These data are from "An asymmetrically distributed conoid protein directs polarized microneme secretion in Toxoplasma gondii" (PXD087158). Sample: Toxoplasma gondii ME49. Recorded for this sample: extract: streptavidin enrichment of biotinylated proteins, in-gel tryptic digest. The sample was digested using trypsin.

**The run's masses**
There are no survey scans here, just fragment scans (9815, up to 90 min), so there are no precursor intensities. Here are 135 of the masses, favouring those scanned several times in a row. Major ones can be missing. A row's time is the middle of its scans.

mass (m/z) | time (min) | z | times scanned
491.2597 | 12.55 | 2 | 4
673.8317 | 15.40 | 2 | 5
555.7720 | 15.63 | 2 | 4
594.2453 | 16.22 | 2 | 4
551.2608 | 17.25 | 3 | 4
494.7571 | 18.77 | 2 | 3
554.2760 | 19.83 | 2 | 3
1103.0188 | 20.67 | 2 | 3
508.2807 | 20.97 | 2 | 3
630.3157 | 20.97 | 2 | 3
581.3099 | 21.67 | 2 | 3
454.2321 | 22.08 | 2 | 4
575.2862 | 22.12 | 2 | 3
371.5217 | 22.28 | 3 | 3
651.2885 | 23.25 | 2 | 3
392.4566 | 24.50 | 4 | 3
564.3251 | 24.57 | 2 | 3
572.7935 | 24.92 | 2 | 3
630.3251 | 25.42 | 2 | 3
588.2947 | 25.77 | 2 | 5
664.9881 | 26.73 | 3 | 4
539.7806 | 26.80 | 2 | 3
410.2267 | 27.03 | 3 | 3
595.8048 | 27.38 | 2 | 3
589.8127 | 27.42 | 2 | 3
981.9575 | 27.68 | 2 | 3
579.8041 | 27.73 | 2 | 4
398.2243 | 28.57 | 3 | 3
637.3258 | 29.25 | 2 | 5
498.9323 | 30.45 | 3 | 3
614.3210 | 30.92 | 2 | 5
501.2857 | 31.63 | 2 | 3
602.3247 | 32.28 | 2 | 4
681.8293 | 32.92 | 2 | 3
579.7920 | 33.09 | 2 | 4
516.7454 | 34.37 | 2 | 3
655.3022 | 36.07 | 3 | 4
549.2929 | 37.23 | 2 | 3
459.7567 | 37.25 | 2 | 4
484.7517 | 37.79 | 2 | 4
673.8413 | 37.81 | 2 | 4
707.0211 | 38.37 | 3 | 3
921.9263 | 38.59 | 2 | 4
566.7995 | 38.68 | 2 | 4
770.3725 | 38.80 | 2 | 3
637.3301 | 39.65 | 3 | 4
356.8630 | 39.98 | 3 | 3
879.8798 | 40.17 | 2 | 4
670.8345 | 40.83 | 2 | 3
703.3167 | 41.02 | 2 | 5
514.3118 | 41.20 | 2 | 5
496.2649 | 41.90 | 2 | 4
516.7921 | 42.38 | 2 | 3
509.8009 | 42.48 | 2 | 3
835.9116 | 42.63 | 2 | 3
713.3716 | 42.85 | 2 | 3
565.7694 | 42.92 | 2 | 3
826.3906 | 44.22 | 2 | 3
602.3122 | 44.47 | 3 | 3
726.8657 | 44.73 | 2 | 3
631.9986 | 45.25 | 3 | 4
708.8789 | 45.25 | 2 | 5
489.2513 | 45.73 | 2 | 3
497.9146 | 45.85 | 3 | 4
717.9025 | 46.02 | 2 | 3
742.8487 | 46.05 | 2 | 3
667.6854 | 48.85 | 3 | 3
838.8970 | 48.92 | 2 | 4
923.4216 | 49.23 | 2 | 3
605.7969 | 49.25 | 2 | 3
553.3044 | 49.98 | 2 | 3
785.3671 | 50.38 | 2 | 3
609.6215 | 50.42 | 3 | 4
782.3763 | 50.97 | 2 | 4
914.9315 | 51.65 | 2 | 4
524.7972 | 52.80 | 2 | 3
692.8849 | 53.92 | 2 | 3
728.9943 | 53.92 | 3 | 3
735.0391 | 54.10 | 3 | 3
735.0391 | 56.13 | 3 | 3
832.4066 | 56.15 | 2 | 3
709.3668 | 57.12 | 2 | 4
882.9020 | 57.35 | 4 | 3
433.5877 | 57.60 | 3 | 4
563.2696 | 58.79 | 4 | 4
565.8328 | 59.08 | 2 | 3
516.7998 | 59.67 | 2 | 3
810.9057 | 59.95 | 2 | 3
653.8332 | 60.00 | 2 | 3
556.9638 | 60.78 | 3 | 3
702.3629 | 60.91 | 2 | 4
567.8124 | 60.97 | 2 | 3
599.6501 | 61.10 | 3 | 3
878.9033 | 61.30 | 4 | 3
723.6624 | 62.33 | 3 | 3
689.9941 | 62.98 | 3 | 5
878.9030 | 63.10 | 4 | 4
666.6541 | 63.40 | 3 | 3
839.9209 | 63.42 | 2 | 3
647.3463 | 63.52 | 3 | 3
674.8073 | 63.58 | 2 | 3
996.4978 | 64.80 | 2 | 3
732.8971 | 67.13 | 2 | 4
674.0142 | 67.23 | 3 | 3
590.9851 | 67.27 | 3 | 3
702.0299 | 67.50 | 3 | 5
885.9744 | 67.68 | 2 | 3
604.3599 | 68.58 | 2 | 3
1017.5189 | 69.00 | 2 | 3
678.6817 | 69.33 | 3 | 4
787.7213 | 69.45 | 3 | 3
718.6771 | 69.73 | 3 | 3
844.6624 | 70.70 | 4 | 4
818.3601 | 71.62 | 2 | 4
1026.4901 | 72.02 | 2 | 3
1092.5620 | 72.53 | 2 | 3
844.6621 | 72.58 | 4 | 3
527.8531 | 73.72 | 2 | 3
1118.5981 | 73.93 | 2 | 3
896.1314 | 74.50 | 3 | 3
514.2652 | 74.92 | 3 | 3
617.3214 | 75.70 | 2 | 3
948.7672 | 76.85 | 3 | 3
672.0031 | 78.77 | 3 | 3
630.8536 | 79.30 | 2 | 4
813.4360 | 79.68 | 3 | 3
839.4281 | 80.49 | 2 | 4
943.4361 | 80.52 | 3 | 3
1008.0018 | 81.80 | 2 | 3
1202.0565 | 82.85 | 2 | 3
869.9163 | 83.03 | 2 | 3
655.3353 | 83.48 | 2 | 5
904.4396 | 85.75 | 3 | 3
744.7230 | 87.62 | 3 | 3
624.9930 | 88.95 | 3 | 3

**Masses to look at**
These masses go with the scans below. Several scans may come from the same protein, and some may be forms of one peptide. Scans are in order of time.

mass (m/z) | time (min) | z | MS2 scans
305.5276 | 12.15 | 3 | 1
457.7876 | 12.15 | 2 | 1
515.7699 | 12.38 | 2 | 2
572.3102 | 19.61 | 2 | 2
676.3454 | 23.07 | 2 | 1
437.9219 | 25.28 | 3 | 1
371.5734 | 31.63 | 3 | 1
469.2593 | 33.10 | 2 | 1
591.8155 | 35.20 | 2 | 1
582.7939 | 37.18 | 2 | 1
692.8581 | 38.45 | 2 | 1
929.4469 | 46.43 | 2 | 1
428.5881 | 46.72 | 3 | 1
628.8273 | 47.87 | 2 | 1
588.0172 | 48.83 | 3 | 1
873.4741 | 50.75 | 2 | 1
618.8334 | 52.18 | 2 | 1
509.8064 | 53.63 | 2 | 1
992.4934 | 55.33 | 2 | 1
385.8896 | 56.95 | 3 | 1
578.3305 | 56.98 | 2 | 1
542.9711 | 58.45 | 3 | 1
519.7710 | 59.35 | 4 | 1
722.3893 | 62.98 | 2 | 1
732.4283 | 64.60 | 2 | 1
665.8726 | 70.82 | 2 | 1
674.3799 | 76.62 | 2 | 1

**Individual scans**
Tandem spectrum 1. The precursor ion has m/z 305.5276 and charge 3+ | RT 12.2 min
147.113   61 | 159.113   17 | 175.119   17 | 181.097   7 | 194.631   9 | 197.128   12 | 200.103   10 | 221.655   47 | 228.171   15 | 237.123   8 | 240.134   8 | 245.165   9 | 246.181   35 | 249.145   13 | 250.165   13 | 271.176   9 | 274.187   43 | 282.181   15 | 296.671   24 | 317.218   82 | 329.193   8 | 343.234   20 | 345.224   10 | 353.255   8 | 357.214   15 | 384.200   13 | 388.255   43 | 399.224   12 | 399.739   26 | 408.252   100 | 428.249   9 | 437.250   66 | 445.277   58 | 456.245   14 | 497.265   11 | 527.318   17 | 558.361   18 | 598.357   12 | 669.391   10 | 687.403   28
Sequence: VKELGAAVK
Probability correct: 99%
From: DnaK family protein (TGME49_226830, S8F106)
Peak annotations:
ion	m/z
y1	147.113
y2	246.181
y3	317.218
y3 2+	159.113
y4	388.255
y4 2+	194.631
y5	445.277
y6	558.361
y7	687.403
y8 2+	408.252
b2	228.171
b3	357.214
b5	527.318
b6	598.357
b7	669.391
y5-NH3	428.249
y8-NH3 2+	399.739
int(GAA)	200.103

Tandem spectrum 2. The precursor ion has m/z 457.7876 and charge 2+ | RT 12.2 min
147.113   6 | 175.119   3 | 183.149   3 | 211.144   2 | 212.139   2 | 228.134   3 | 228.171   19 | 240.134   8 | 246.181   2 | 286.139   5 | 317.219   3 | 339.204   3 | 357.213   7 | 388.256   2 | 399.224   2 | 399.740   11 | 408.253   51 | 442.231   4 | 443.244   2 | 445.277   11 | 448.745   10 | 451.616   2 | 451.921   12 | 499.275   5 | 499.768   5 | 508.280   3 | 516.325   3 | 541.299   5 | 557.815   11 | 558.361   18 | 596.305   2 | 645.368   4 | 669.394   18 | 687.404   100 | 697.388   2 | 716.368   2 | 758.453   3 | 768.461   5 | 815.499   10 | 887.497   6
The same neutral mass as scan 1, at another charge and at about the same time. Recurring here: that scan's y1, y2, y3, y4, y5, y6, y7 and y8 2+.
Sequence: VKELGAAVK
Probability correct: 99%
From: DnaK family protein (TGME49_226830, S8F106)
Peak annotations:
ion	m/z
y1	147.113
y2	246.181
y3	317.219
y4	388.256
y5	445.277
y6	558.361
y7	687.404
y8	815.499
y8 2+	408.253
b2	228.171
b3	357.213
b7	669.394
b8	768.461
y8-NH3 2+	399.740
b2-NH3	211.144
b3-H2O	339.204

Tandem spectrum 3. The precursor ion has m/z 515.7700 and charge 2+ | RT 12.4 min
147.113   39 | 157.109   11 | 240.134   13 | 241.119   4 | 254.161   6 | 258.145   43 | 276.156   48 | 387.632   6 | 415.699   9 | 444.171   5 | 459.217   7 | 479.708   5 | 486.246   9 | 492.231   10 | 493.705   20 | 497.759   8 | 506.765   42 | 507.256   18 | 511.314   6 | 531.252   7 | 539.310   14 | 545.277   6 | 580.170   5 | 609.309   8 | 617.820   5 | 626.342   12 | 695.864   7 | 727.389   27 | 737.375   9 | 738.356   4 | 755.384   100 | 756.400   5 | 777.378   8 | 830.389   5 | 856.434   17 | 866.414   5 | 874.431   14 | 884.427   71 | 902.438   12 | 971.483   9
Sequence: RPWVSEEK
Probability correct: 99%
From: DnaK family protein (TGME49_226830, S8F106)
Peak annotations:
ion	m/z
y1	147.113
y2	276.156
y4	492.231
y6	777.378
y7	874.431
b2	254.161
b4	539.310
b5	626.342
b6	755.384
b7	884.427
y2-H2O	258.145
b5-NH3	609.309
b6-H2O	737.375
b6-NH3	738.356
b7-H2O	866.414
a4	511.314
a6	727.389
a7	856.434
precursor-H2O 2+	506.765
precursor-NH3 2+	507.256

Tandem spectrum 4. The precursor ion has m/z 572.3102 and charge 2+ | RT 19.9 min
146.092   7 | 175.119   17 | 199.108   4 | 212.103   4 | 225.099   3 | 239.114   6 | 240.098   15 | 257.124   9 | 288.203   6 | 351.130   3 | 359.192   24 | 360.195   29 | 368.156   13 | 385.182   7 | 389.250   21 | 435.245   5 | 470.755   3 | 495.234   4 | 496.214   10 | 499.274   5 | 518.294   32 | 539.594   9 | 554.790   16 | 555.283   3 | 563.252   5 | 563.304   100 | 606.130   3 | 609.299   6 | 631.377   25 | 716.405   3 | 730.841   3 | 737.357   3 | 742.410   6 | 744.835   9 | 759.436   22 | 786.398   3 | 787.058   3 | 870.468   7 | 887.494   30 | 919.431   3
Sequence: QQQQLETLR
Probability correct: 99%
From: GCF C-terminal domain-containing protein (TGME49_300330, S8G1K1)
Peak annotations:
ion	m/z
y1	175.119
y2	288.203
y3	389.250
y4	518.294
y5	631.377
y6	759.436
y7	887.494
b2	257.124
b3	385.182
y6-NH3	742.410
y7-NH3	870.468
y7-H2O 2+	435.245
y8-H2O 2+	499.274
b2-H2O	239.114
b2-NH3	240.098
b3-NH3	368.156
b4-H2O	495.234
b4-NH3	496.214
b5-NH3	609.299
b6-H2O	737.357
precursor-H2O 2+	563.304

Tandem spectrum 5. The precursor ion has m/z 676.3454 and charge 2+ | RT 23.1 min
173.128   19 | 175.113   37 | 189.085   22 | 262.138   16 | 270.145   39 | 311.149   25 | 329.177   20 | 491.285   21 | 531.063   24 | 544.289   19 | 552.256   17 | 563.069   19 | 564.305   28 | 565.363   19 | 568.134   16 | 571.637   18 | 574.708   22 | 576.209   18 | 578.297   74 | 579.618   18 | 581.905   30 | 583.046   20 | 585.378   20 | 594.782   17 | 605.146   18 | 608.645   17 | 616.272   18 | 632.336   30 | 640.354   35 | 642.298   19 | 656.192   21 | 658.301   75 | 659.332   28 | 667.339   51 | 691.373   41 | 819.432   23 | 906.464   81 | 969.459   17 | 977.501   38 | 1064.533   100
Sequence: TSVSASQLSAASSR
Probability correct: 99%
From: WD domain, G-beta repeat-containing protein (TGME49_200280, S8EXK6)
Peak annotations:
ion	m/z
y7	691.373
y8	819.432
y9	906.464
y10	977.501
y11	1064.533
b2	189.085
b3-H2O	270.145
precursor-H2O 2+	667.339

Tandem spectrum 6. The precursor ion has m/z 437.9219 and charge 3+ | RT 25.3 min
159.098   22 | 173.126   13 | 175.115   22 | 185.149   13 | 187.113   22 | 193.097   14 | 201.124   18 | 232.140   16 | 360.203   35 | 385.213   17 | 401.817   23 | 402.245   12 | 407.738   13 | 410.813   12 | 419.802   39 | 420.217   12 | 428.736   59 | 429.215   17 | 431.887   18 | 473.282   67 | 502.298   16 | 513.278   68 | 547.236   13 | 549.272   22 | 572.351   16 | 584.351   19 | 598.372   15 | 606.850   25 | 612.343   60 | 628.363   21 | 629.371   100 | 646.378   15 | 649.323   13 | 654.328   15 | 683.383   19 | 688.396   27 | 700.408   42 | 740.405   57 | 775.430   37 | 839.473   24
Sequence: RVEQVAGVLQGR
Probability correct: 99%
From: Uncharacterized protein (TGME49_226460, S8EUM8)
Peak annotations:
ion	m/z
y2	232.140
y3	360.203
y4	473.282
y5	572.351
y6	629.371
y7	700.408
b4	513.278
b5	612.343
b6	683.383
b7	740.405
b8	839.473
a5	584.351

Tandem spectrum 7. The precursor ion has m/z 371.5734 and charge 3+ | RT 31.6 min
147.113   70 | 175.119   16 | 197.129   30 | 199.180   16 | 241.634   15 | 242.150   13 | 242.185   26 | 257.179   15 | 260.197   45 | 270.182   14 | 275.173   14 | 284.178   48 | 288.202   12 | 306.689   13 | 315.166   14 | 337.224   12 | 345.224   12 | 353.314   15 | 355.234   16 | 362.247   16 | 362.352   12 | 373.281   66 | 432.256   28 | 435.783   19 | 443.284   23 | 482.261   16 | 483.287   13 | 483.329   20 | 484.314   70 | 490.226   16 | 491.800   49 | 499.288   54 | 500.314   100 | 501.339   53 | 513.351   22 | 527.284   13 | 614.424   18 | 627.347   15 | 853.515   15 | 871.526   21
Sequence: LKEQLQLLK
Probability correct: 99%
From: GCF C-terminal domain-containing protein (TGME49_300330, S8G1K1)
Peak annotations:
ion	m/z
y1	147.113
y2	260.197
y3	373.281
y4	501.339
y5	614.424
y7	871.526
y8 2+	500.314
b2	242.185
b4	499.288
b5 2+	306.689
b7	853.515
y4-H2O	483.329
y4-NH3	484.314
y8-NH3 2+	491.800
b4-NH3	482.261
b4-NH3 2+	241.634
int(QL)	242.150
int(LQL)	355.234

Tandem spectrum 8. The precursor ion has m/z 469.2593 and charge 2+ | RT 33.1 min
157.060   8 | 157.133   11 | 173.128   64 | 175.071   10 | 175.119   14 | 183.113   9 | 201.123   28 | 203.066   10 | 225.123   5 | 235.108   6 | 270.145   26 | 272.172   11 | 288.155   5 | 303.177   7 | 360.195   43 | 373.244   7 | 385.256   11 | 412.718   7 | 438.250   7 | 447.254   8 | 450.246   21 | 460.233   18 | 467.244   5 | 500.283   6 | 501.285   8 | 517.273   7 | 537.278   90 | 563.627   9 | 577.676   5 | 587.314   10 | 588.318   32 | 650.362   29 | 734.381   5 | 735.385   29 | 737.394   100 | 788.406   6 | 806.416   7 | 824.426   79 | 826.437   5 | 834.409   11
Sequence: LSSISFGAR
Probability correct: 99%
From: GCF C-terminal domain-containing protein (TGME49_300330, S8G1K1)
Peak annotations:
ion	m/z
y1	175.119
y3	303.177
y4	450.246
y5	537.278
y6	650.362
y7	737.394
y8	824.426
y8 2+	412.718
b2	201.123
b3	288.155
y7-H2O 2+	360.195
y8-H2O	806.416
b2-H2O	183.113
b3-H2O	270.145
a2	173.128
int(SS-H2O)	157.060
int(SS)	175.071
int(SF)	235.108
Probably co-isolated: SDFSDLPR (2+), giving b2 203.066, y2 272.172, y3 385.256, y4 500.283, y5 587.314, y6 734.381

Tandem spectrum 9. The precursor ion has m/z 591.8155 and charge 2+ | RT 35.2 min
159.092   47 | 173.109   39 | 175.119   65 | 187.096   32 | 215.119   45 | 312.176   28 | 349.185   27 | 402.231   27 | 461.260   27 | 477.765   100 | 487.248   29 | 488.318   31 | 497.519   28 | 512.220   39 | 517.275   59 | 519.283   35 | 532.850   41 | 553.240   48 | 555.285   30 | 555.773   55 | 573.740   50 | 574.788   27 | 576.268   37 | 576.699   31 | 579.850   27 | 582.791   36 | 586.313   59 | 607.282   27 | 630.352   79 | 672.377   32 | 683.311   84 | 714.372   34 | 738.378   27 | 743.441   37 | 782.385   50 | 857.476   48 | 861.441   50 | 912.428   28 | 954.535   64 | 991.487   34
Sequence: GGNPNLIDINR
Probability correct: 99%
From: Bromodomain-containing protein (TGME49_263580, S8F505)
Peak annotations:
ion	m/z
y1	175.119
y4	517.275
y5	630.352
y6	743.441
y7	857.476
y8	954.535
y8 2+	477.765
b10-NH3	991.487

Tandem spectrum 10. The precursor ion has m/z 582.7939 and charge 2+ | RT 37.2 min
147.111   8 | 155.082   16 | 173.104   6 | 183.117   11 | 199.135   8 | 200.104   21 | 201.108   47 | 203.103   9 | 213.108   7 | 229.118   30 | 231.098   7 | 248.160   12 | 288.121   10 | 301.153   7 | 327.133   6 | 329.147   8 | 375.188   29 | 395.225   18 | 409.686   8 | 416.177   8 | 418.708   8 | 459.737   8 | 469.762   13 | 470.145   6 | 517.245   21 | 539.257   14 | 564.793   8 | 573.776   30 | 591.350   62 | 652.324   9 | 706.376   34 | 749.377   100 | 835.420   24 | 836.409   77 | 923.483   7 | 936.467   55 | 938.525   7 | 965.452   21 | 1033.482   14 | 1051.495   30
Sequence: LDTEDPVFTK
Probability correct: 99%
From: DnaK family protein (TGME49_226830, S8F106)
Peak annotations:
ion	m/z
y1	147.111
y2	248.160
y3	395.225
y5	591.350
y6	706.376
y7	835.420
y8	936.467
y9	1051.495
b2	229.118
y9-H2O	1033.482
y9-H2O 2+	517.245
Probably co-isolated: GAAESPLGC[Carbamidomethyl]FR (2+), giving b3 200.104, b4 329.147, b5 416.177, y5 652.324, y6 749.377, y7 836.409, y8 965.452

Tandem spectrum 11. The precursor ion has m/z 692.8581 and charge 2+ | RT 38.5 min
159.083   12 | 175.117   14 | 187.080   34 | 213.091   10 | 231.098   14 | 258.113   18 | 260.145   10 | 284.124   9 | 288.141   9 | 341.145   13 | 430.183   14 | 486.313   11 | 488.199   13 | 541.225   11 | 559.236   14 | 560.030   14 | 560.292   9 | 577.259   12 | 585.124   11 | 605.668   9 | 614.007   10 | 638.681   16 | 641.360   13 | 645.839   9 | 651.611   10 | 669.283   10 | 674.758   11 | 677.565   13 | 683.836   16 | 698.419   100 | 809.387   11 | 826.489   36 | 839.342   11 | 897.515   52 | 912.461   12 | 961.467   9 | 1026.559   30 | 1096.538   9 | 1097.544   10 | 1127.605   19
Sequence: DAATEAQPDVVLR
Probability correct: 99%
From: WD domain, G-beta repeat-containing protein (TGME49_200280, S8EXK6)
Peak annotations:
ion	m/z
y1	175.117
y6	698.419
y8	897.515
y9	1026.559
y10	1127.605
b5	488.199
b6	559.236
b4-H2O	341.145
b6-H2O	541.225
b7-H2O	669.283
int(TE)	231.098

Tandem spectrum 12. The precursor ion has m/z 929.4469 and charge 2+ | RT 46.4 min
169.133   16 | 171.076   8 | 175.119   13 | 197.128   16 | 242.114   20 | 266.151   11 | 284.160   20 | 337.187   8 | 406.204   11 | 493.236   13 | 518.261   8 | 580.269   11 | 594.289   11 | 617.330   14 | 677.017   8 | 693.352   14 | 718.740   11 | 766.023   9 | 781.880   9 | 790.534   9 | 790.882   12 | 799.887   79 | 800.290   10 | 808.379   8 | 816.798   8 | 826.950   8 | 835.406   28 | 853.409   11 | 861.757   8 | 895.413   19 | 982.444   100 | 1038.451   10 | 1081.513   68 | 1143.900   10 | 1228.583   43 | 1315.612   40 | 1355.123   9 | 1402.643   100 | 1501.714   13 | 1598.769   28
Sequence: TSAPVSSFVSSDLSSGSSR
Probability correct: 99%
From: GCF C-terminal domain-containing protein (TGME49_300330, S8G1K1)
Peak annotations:
ion	m/z
y1	175.119
y4	406.204
y5	493.236
y6	580.269
y7	693.352
y8	808.379
y9	895.413
y10	982.444
y11	1081.513
y12	1228.583
y13	1315.612
y14	1402.643
y15	1501.714
y16	1598.769
y16 2+	799.887
y17 2+	835.406
y16-H2O 2+	790.882
b2-H2O	171.076
b3-H2O	242.114
int(PV-CO)	169.133
int(PV)	197.128
int(PVS-H2O)	266.151
int(PVS)	284.160
int(PVSSF)	518.261
int(PVSSFV)	617.330

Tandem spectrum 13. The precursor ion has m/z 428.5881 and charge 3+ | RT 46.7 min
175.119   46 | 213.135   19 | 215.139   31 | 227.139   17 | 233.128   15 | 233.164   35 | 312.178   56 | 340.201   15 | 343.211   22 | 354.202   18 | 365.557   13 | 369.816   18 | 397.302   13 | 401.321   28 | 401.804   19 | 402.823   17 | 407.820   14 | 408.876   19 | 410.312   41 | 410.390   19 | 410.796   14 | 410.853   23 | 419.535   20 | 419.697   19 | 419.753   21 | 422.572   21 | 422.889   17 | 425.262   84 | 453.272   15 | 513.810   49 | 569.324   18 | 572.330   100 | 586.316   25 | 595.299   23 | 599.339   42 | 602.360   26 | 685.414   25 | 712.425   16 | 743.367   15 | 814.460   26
Sequence: KELVELFLHR
Probability correct: 99%
From: GCF C-terminal domain-containing protein (TGME49_300330, S8G1K1)
Peak annotations:
ion	m/z
y1	175.119
y2	312.178
y3	425.262
y3 2+	213.135
y4	572.330
y5	685.414
y5 2+	343.211
y6	814.460
y8 2+	513.810
b5	599.339
b6	712.425
y9-H2O 2+	569.324
b3-NH3	354.202
b4-NH3	453.272
b4-NH3 2+	227.139

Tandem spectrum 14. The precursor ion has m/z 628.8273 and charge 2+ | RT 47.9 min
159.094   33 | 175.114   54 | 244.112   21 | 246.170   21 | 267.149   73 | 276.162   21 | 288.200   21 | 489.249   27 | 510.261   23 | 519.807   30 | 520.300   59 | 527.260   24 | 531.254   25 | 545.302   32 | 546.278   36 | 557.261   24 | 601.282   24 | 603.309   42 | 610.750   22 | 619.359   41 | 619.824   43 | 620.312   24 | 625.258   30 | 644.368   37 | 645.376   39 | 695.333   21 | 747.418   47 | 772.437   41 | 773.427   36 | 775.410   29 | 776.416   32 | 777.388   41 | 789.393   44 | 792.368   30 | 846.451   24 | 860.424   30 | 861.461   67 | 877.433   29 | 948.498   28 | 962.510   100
Sequence: FFTNQVMITR
Probability correct: 99%
From: Bromodomain-containing protein (TGME49_263580, S8F505)
Peak annotations:
ion	m/z
y5	619.359
y6	747.418
y7	861.461
y8	962.510
a2	267.149
precursor-H2O 2+	619.824
precursor-NH3 2+	620.312

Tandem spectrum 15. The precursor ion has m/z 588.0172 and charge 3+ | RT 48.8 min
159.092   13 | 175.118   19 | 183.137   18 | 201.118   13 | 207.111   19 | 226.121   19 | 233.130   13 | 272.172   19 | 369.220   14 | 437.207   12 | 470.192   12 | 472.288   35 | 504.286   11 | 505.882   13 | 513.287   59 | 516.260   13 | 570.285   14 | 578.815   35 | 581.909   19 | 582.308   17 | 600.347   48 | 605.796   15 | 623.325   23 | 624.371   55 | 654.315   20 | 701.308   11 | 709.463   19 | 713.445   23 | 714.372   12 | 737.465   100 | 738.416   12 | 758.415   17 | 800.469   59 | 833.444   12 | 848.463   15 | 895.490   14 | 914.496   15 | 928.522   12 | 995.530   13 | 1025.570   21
Sequence: VTRPGILPQSLQSIPR
Probability correct: 99%
From: Membrane protein, putative (TGME49_321340, S8FBJ7)
Peak annotations:
ion	m/z
y1	175.118
y2	272.172
y4	472.288
y5	600.347
y7	800.469
y8	928.522
y9	1025.570
y9 2+	513.287
b7	737.465
y9-H2O 2+	504.286

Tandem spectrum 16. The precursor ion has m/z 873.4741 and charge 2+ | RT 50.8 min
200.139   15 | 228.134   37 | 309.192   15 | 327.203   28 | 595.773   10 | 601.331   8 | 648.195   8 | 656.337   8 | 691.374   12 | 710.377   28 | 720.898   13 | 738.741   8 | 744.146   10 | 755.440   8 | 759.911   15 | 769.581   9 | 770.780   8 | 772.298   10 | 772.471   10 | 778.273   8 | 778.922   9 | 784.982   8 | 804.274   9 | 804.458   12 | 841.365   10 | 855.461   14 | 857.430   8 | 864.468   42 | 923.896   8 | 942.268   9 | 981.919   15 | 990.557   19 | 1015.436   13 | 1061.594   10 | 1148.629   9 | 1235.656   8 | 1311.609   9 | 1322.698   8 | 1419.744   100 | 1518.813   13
Sequence: QVVPSSSASVLGTSLTGR
Probability correct: 99%
From: WD domain, G-beta repeat-containing protein (TGME49_200280, S8EXK6)
Peak annotations:
ion	m/z
y7	691.374
y8	804.458
y10	990.557
y11	1061.594
y12	1148.629
y13	1235.656
y14	1322.698
y15	1419.744
y15 2+	710.377
y16	1518.813
y16 2+	759.911
b2	228.134
b3	327.203
b3-H2O	309.192
a2	200.139
precursor-H2O 2+	864.468

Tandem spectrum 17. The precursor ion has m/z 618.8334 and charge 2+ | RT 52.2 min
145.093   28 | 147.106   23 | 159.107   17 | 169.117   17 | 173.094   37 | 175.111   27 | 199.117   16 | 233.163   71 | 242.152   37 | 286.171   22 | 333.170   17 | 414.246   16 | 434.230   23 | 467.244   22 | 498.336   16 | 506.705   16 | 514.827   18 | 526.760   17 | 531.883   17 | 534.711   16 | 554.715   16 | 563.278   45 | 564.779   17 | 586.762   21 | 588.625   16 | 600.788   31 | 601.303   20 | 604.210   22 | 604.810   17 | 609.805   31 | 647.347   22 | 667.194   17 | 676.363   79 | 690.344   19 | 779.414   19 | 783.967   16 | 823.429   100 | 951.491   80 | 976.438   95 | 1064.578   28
Sequence: TALQFLETASR
Probability correct: 99%
From: VHS domain-containing protein (TGME49_216030, S8EWR5)
Peak annotations:
ion	m/z
y4	434.230
y5	563.278
y6	676.363
y7	823.429
y8	951.491
y9	1064.578
b2	173.094
b3	286.171
y8-H2O 2+	467.244

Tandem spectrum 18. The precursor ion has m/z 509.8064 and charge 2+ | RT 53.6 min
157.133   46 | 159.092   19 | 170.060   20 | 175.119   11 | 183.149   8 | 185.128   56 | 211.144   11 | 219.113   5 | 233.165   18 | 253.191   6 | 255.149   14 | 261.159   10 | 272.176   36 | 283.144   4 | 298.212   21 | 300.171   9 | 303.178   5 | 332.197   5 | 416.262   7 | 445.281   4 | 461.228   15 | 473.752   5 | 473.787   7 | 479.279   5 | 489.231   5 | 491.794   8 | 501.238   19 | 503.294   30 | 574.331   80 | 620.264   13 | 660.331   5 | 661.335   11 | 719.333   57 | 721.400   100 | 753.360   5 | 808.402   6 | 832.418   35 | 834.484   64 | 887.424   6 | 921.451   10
Sequence: ALLFASLQR
Probability correct: 99%
From: Uncharacterized protein (TGME49_226460, S8EUM8)
Peak annotations:
ion	m/z
y1	175.119
y2	303.178
y3	416.262
y4	503.294
y5	574.331
y6	721.400
y7	834.484
b2	185.128
b3	298.212
b4	445.281
a2	157.133
int(FA)	219.113
int(LF-CO)	233.165
int(LF)	261.159
int(LFA)	332.197

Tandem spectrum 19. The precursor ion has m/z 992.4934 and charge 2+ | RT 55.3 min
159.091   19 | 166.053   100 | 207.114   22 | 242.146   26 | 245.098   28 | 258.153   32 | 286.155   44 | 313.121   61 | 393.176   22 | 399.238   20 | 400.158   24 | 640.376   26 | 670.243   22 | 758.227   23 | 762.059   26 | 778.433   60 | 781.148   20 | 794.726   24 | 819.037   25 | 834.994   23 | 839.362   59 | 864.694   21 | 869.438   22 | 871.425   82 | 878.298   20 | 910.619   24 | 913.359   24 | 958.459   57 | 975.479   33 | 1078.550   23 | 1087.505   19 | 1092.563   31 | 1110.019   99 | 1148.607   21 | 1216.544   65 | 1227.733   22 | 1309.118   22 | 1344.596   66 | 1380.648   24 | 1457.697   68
Sequence: WVLQLQEESPGESGATPR
Probability correct: 90%
From: GCF C-terminal domain-containing protein (TGME49_300330, S8G1K1)
Peak annotations:
ion	m/z
y9	871.425
y10	958.459
y11	1087.505
y12	1216.544
y13	1344.596
y14	1457.697
b2	286.155
b3	399.238
b5	640.376
immonium W	159.091

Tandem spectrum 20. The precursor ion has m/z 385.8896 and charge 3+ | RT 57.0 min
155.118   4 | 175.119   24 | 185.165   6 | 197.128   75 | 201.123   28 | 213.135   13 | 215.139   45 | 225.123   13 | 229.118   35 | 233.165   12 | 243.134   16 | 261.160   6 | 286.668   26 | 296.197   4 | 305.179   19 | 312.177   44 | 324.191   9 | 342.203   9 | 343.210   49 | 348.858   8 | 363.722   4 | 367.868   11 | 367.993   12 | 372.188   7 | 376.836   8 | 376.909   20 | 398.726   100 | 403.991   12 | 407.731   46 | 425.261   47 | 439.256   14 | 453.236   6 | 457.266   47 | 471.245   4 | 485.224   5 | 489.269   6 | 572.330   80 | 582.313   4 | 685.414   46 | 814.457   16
Compared with scan 13, this peptide measures about 128.10 Da lighter. Recurring here: scan 13's y1, y2, y3, y3 2+, y4, y5, y5 2+ and y6. Shifted by that mass: that scan's b5 to 471.245 (b4 here).
Sequence: ELVELFLHR
Probability correct: 99%
From: GCF C-terminal domain-containing protein (TGME49_300330, S8G1K1)
Peak annotations:
ion	m/z
y1	175.119
y2	312.177
y3	425.261
y3 2+	213.135
y4	572.330
y4 2+	286.668
y5	685.414
y5 2+	343.210
y6	814.457
y6 2+	407.731
y7 2+	457.266
y7 3+	305.179
b2	243.134
b3	342.203
b4	471.245
y6-H2O 2+	398.726
b2-H2O	225.123
b3-H2O	324.191
b4-H2O	453.236
a2	215.139
int(VE-CO)	201.123
int(VE)	229.118
int(LF-CO)	233.165
int(LF)	261.160
int(VELF)	489.269

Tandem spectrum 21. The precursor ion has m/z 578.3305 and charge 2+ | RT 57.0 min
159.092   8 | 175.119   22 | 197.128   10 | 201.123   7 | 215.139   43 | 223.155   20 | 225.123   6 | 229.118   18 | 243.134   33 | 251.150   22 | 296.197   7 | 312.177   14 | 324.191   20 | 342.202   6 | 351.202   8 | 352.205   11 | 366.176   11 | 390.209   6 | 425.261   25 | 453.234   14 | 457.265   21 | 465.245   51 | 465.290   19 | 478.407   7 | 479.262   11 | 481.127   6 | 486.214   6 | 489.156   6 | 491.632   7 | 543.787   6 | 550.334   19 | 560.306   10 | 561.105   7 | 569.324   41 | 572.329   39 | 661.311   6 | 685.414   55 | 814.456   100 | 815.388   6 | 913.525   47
Same neutral mass as scan 20, in a different charge state and at about the same time. Recurring here: that scan's b3, y1, y2, y3, y4, y5, y6 and y7 2+.
Sequence: ELVELFLHR
Probability correct: 99%
From: GCF C-terminal domain-containing protein (TGME49_300330, S8G1K1)
Peak annotations:
ion	m/z
y1	175.119
y2	312.177
y3	425.261
y4	572.329
y5	685.414
y6	814.456
y7	913.525
y7 2+	457.265
b2	243.134
b3	342.202
b2-H2O	225.123
b3-H2O	324.191
b4-H2O	453.234
a2	215.139
precursor-H2O 2+	569.324
int(VE-CO)	201.123
int(LH-CO)	223.155
int(VE)	229.118
int(LH)	251.150

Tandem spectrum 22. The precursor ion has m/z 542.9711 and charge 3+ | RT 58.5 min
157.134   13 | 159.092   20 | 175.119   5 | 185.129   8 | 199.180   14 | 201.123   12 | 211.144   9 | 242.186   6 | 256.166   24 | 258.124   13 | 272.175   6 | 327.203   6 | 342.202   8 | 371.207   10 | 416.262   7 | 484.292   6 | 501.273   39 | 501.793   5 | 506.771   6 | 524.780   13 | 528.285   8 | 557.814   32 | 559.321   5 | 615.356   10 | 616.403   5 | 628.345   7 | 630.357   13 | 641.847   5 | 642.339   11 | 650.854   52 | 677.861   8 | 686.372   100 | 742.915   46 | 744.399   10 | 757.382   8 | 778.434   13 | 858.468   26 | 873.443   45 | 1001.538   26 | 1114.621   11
Sequence: AALAWLKEEAQQLR
Probability correct: 99%
From: GCF C-terminal domain-containing protein (TGME49_300330, S8G1K1)
Peak annotations:
ion	m/z
y1	175.119
y3	416.262
y5	615.356
y6	744.399
y7	873.443
y8	1001.538
y8 2+	501.273
y9	1114.621
y9 2+	557.814
y10 2+	650.854
y11 2+	686.372
y12 2+	742.915
y13 2+	778.434
b3	256.166
b4	327.203
y10-H2O 2+	641.847
y10-NH3 2+	642.339
y11-NH3 2+	677.861
int(AL-CO)	157.134
int(AL)	185.129
int(LK)	242.186
int(AW)	258.124
int(LAW)	371.207
int(LAWL)	484.292
immonium W	159.092

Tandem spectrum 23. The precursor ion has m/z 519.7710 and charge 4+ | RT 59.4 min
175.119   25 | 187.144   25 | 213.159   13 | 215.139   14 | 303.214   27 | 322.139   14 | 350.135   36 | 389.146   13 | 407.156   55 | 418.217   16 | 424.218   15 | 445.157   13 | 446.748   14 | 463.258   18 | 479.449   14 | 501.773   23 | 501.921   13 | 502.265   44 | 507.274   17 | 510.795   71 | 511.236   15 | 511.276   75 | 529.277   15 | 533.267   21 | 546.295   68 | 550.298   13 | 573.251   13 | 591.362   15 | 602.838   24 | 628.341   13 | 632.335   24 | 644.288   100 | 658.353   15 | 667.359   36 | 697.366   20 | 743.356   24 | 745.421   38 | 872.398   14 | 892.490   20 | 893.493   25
Sequence: AKDEEAVELAQFLVDDKR
Probability correct: 99%
From: Bromodomain-containing protein (TGME49_263580, S8F505)
Peak annotations:
ion	m/z
y1	175.119
y2	303.214
y4	533.267
y5	632.335
y6	745.421
y7	892.490
y7 2+	446.748
y9 2+	546.295
y10 2+	602.838
y11 2+	667.359
b5	573.251
b6	644.288
b7	743.356
b8	872.398
y8-H2O 2+	501.773
y8-NH3 2+	502.265
y11-H2O 2+	658.353
int(LV)	213.159
int(DEEA)	445.157

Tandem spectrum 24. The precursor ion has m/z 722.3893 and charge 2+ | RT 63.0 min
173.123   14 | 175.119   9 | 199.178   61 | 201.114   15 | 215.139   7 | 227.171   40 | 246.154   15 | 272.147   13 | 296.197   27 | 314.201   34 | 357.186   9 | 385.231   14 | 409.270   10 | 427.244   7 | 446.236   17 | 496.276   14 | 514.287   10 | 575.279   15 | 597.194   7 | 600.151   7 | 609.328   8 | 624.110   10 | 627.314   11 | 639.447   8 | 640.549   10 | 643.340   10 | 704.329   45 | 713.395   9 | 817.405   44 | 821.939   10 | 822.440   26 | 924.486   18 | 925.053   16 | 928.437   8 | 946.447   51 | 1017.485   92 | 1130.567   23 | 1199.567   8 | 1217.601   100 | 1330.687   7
Sequence: ILSLAELEEAEAR
Probability correct: 99%
From: GCF C-terminal domain-containing protein (TGME49_300330, S8G1K1)
Peak annotations:
ion	m/z
y1	175.119
y2	246.154
y4	446.236
y5	575.279
y7	817.405
y8	946.447
y9	1017.485
y10	1130.567
y11	1217.601
y12	1330.687
y3-H2O	357.186
y8-H2O	928.437
b3-H2O	296.197
a2	199.178

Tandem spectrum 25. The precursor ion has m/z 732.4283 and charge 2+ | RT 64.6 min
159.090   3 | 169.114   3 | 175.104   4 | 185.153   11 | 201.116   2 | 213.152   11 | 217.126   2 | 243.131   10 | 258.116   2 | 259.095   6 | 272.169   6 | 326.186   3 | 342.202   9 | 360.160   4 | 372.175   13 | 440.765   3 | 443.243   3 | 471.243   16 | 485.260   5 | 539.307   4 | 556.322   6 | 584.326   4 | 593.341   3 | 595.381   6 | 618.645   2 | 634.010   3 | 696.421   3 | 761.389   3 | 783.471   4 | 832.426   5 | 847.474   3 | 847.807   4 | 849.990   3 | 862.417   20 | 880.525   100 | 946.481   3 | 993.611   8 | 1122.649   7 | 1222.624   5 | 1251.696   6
Sequence: VLEELPSTPLLPR
Probability correct: 99%
From: Uncharacterized protein (TGME49_226460, S8EUM8)
Peak annotations:
ion	m/z
y2	272.169
y7	783.471
y8	880.525
y8 2+	440.765
y9	993.611
y10	1122.649
y11	1251.696
b3	342.202
b4	471.243
b5	584.326
int(LE)	243.131
int(LEE)	372.175
int(LEEL)	485.260

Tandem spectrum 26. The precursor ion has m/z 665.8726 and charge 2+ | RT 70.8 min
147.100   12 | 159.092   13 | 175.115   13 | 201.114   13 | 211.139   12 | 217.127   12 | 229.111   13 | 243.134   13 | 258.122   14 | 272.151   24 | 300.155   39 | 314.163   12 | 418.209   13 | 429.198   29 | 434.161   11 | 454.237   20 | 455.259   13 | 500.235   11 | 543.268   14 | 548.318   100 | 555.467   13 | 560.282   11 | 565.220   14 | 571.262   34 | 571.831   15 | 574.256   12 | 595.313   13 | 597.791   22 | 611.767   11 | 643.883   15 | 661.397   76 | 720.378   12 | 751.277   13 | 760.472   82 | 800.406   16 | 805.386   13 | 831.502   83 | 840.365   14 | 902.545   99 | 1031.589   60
Sequence: ADIEAAVLPYLR
Probability correct: 99%
From: Uncharacterized protein (TGME49_226460, S8EUM8)
Peak annotations:
ion	m/z
y4	548.318
y5	661.397
y6	760.472
y7	831.502
y8	902.545
y9	1031.589
b3	300.155
b4	429.198
b5	500.235
int(IE)	243.134

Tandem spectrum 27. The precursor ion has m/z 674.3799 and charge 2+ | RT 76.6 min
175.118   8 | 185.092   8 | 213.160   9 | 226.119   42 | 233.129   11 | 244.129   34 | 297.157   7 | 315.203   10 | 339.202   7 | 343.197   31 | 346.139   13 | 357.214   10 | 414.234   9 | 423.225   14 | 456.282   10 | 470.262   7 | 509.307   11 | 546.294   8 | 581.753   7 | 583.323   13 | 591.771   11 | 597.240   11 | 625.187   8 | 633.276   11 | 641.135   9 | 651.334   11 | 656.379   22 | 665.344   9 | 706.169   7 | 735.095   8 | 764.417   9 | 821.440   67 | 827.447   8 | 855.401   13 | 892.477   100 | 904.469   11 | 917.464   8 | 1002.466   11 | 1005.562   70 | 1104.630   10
Sequence: GSVVLAGLDIFEK
Probability correct: 99%
From: WD domain, G-beta repeat-containing protein (TGME49_200280, S8EXK6)
Peak annotations:
ion	m/z
y3	423.225
y5	651.334
y6	764.417
y7	821.440
y8	892.477
y9	1005.562
y10	1104.630
b3	244.129
b4	343.197
b5	456.282
b3-H2O	226.119
b6-H2O	509.307
a4	315.203
int(VL)	213.160

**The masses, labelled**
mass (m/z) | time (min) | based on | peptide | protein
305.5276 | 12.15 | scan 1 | VKELGAAVK | DnaK family protein (S8F106)
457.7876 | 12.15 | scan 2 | VKELGAAVK | DnaK family protein (S8F106)
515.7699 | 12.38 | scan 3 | RPWVSEEK | DnaK family protein (S8F106)
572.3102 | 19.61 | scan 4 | QQQQLETLR | GCF C-terminal domain-containing protein (S8G1K1)
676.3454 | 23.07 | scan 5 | TSVSASQLSAASSR | WD domain, G-beta repeat-containing protein (S8EXK6)
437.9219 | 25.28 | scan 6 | RVEQVAGVLQGR | Uncharacterized protein (S8EUM8)
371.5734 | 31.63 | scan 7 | LKEQLQLLK | GCF C-terminal domain-containing protein (S8G1K1)
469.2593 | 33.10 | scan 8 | LSSISFGAR | GCF C-terminal domain-containing protein (S8G1K1)
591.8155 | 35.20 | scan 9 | GGNPNLIDINR | Bromodomain-containing protein (S8F505)
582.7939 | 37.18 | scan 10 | LDTEDPVFTK | DnaK family protein (S8F106)
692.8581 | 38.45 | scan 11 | DAATEAQPDVVLR | WD domain, G-beta repeat-containing protein (S8EXK6)
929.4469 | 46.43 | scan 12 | TSAPVSSFVSSDLSSGSSR | GCF C-terminal domain-containing protein (S8G1K1)
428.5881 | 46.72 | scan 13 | KELVELFLHR | GCF C-terminal domain-containing protein (S8G1K1)
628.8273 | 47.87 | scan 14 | FFTNQVMITR | Bromodomain-containing protein (S8F505)
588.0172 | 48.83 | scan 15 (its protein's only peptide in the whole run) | VTRPGILPQSLQSIPR | Membrane protein, putative (S8FBJ7) (rests on one peptide)
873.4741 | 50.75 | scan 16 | QVVPSSSASVLGTSLTGR | WD domain, G-beta repeat-containing protein (S8EXK6)
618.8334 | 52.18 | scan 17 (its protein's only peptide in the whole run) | TALQFLETASR | VHS domain-containing protein (S8EWR5) (rests on one peptide)
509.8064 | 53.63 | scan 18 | ALLFASLQR | Uncharacterized protein (S8EUM8)
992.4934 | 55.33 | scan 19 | WVLQLQEESPGESGATPR | GCF C-terminal domain-containing protein (S8G1K1)
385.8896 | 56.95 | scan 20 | ELVELFLHR | GCF C-terminal domain-containing protein (S8G1K1)
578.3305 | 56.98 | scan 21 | ELVELFLHR | GCF C-terminal domain-containing protein (S8G1K1)
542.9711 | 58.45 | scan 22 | AALAWLKEEAQQLR | GCF C-terminal domain-containing protein (S8G1K1)
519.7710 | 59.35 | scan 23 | AKDEEAVELAQFLVDDKR | Bromodomain-containing protein (S8F505)
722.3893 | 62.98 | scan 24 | ILSLAELEEAEAR | GCF C-terminal domain-containing protein (S8G1K1)
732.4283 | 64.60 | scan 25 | VLEELPSTPLLPR | Uncharacterized protein (S8EUM8)
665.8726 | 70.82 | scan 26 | ADIEAAVLPYLR | Uncharacterized protein (S8EUM8)
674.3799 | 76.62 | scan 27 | GSVVLAGLDIFEK | WD domain, G-beta repeat-containing protein (S8EXK6)

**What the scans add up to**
- Scans 1, 2, 3 and 10: 3 peptides of DnaK family protein (TGME49_226830, S8F106). These scans cover residues 814-821, 847-856 and 863-871 of its 938 residues.
- Scans 4, 7, 8, 12, 13, 19, 20, 21, 22 and 24: 9 peptides of GCF C-terminal domain-containing protein (TGME49_300330, S8G1K1). These scans cover residues 38-65, 351-363, 433-441, 477-485, 626-639, 1121-1130 and 1190-1207 of its 1262 residues.
- Scans 5, 11, 16 and 27: 4 peptides of WD domain, G-beta repeat-containing protein (TGME49_200280, S8EXK6). These scans cover residues 339-351, 450-463, 475-492 and 904-916 of its 948 residues.
- Scans 6, 18, 25 and 26: 4 peptides of Uncharacterized protein (TGME49_226460, S8EUM8). These scans cover residues 444-452, 467-491 and 520-531 of its 571 residues.
- Scans 9, 14 and 23: 3 peptides of Bromodomain-containing protein (TGME49_263580, S8F505). These scans cover residues 130-147, 214-224 and 541-550 of its 714 residues.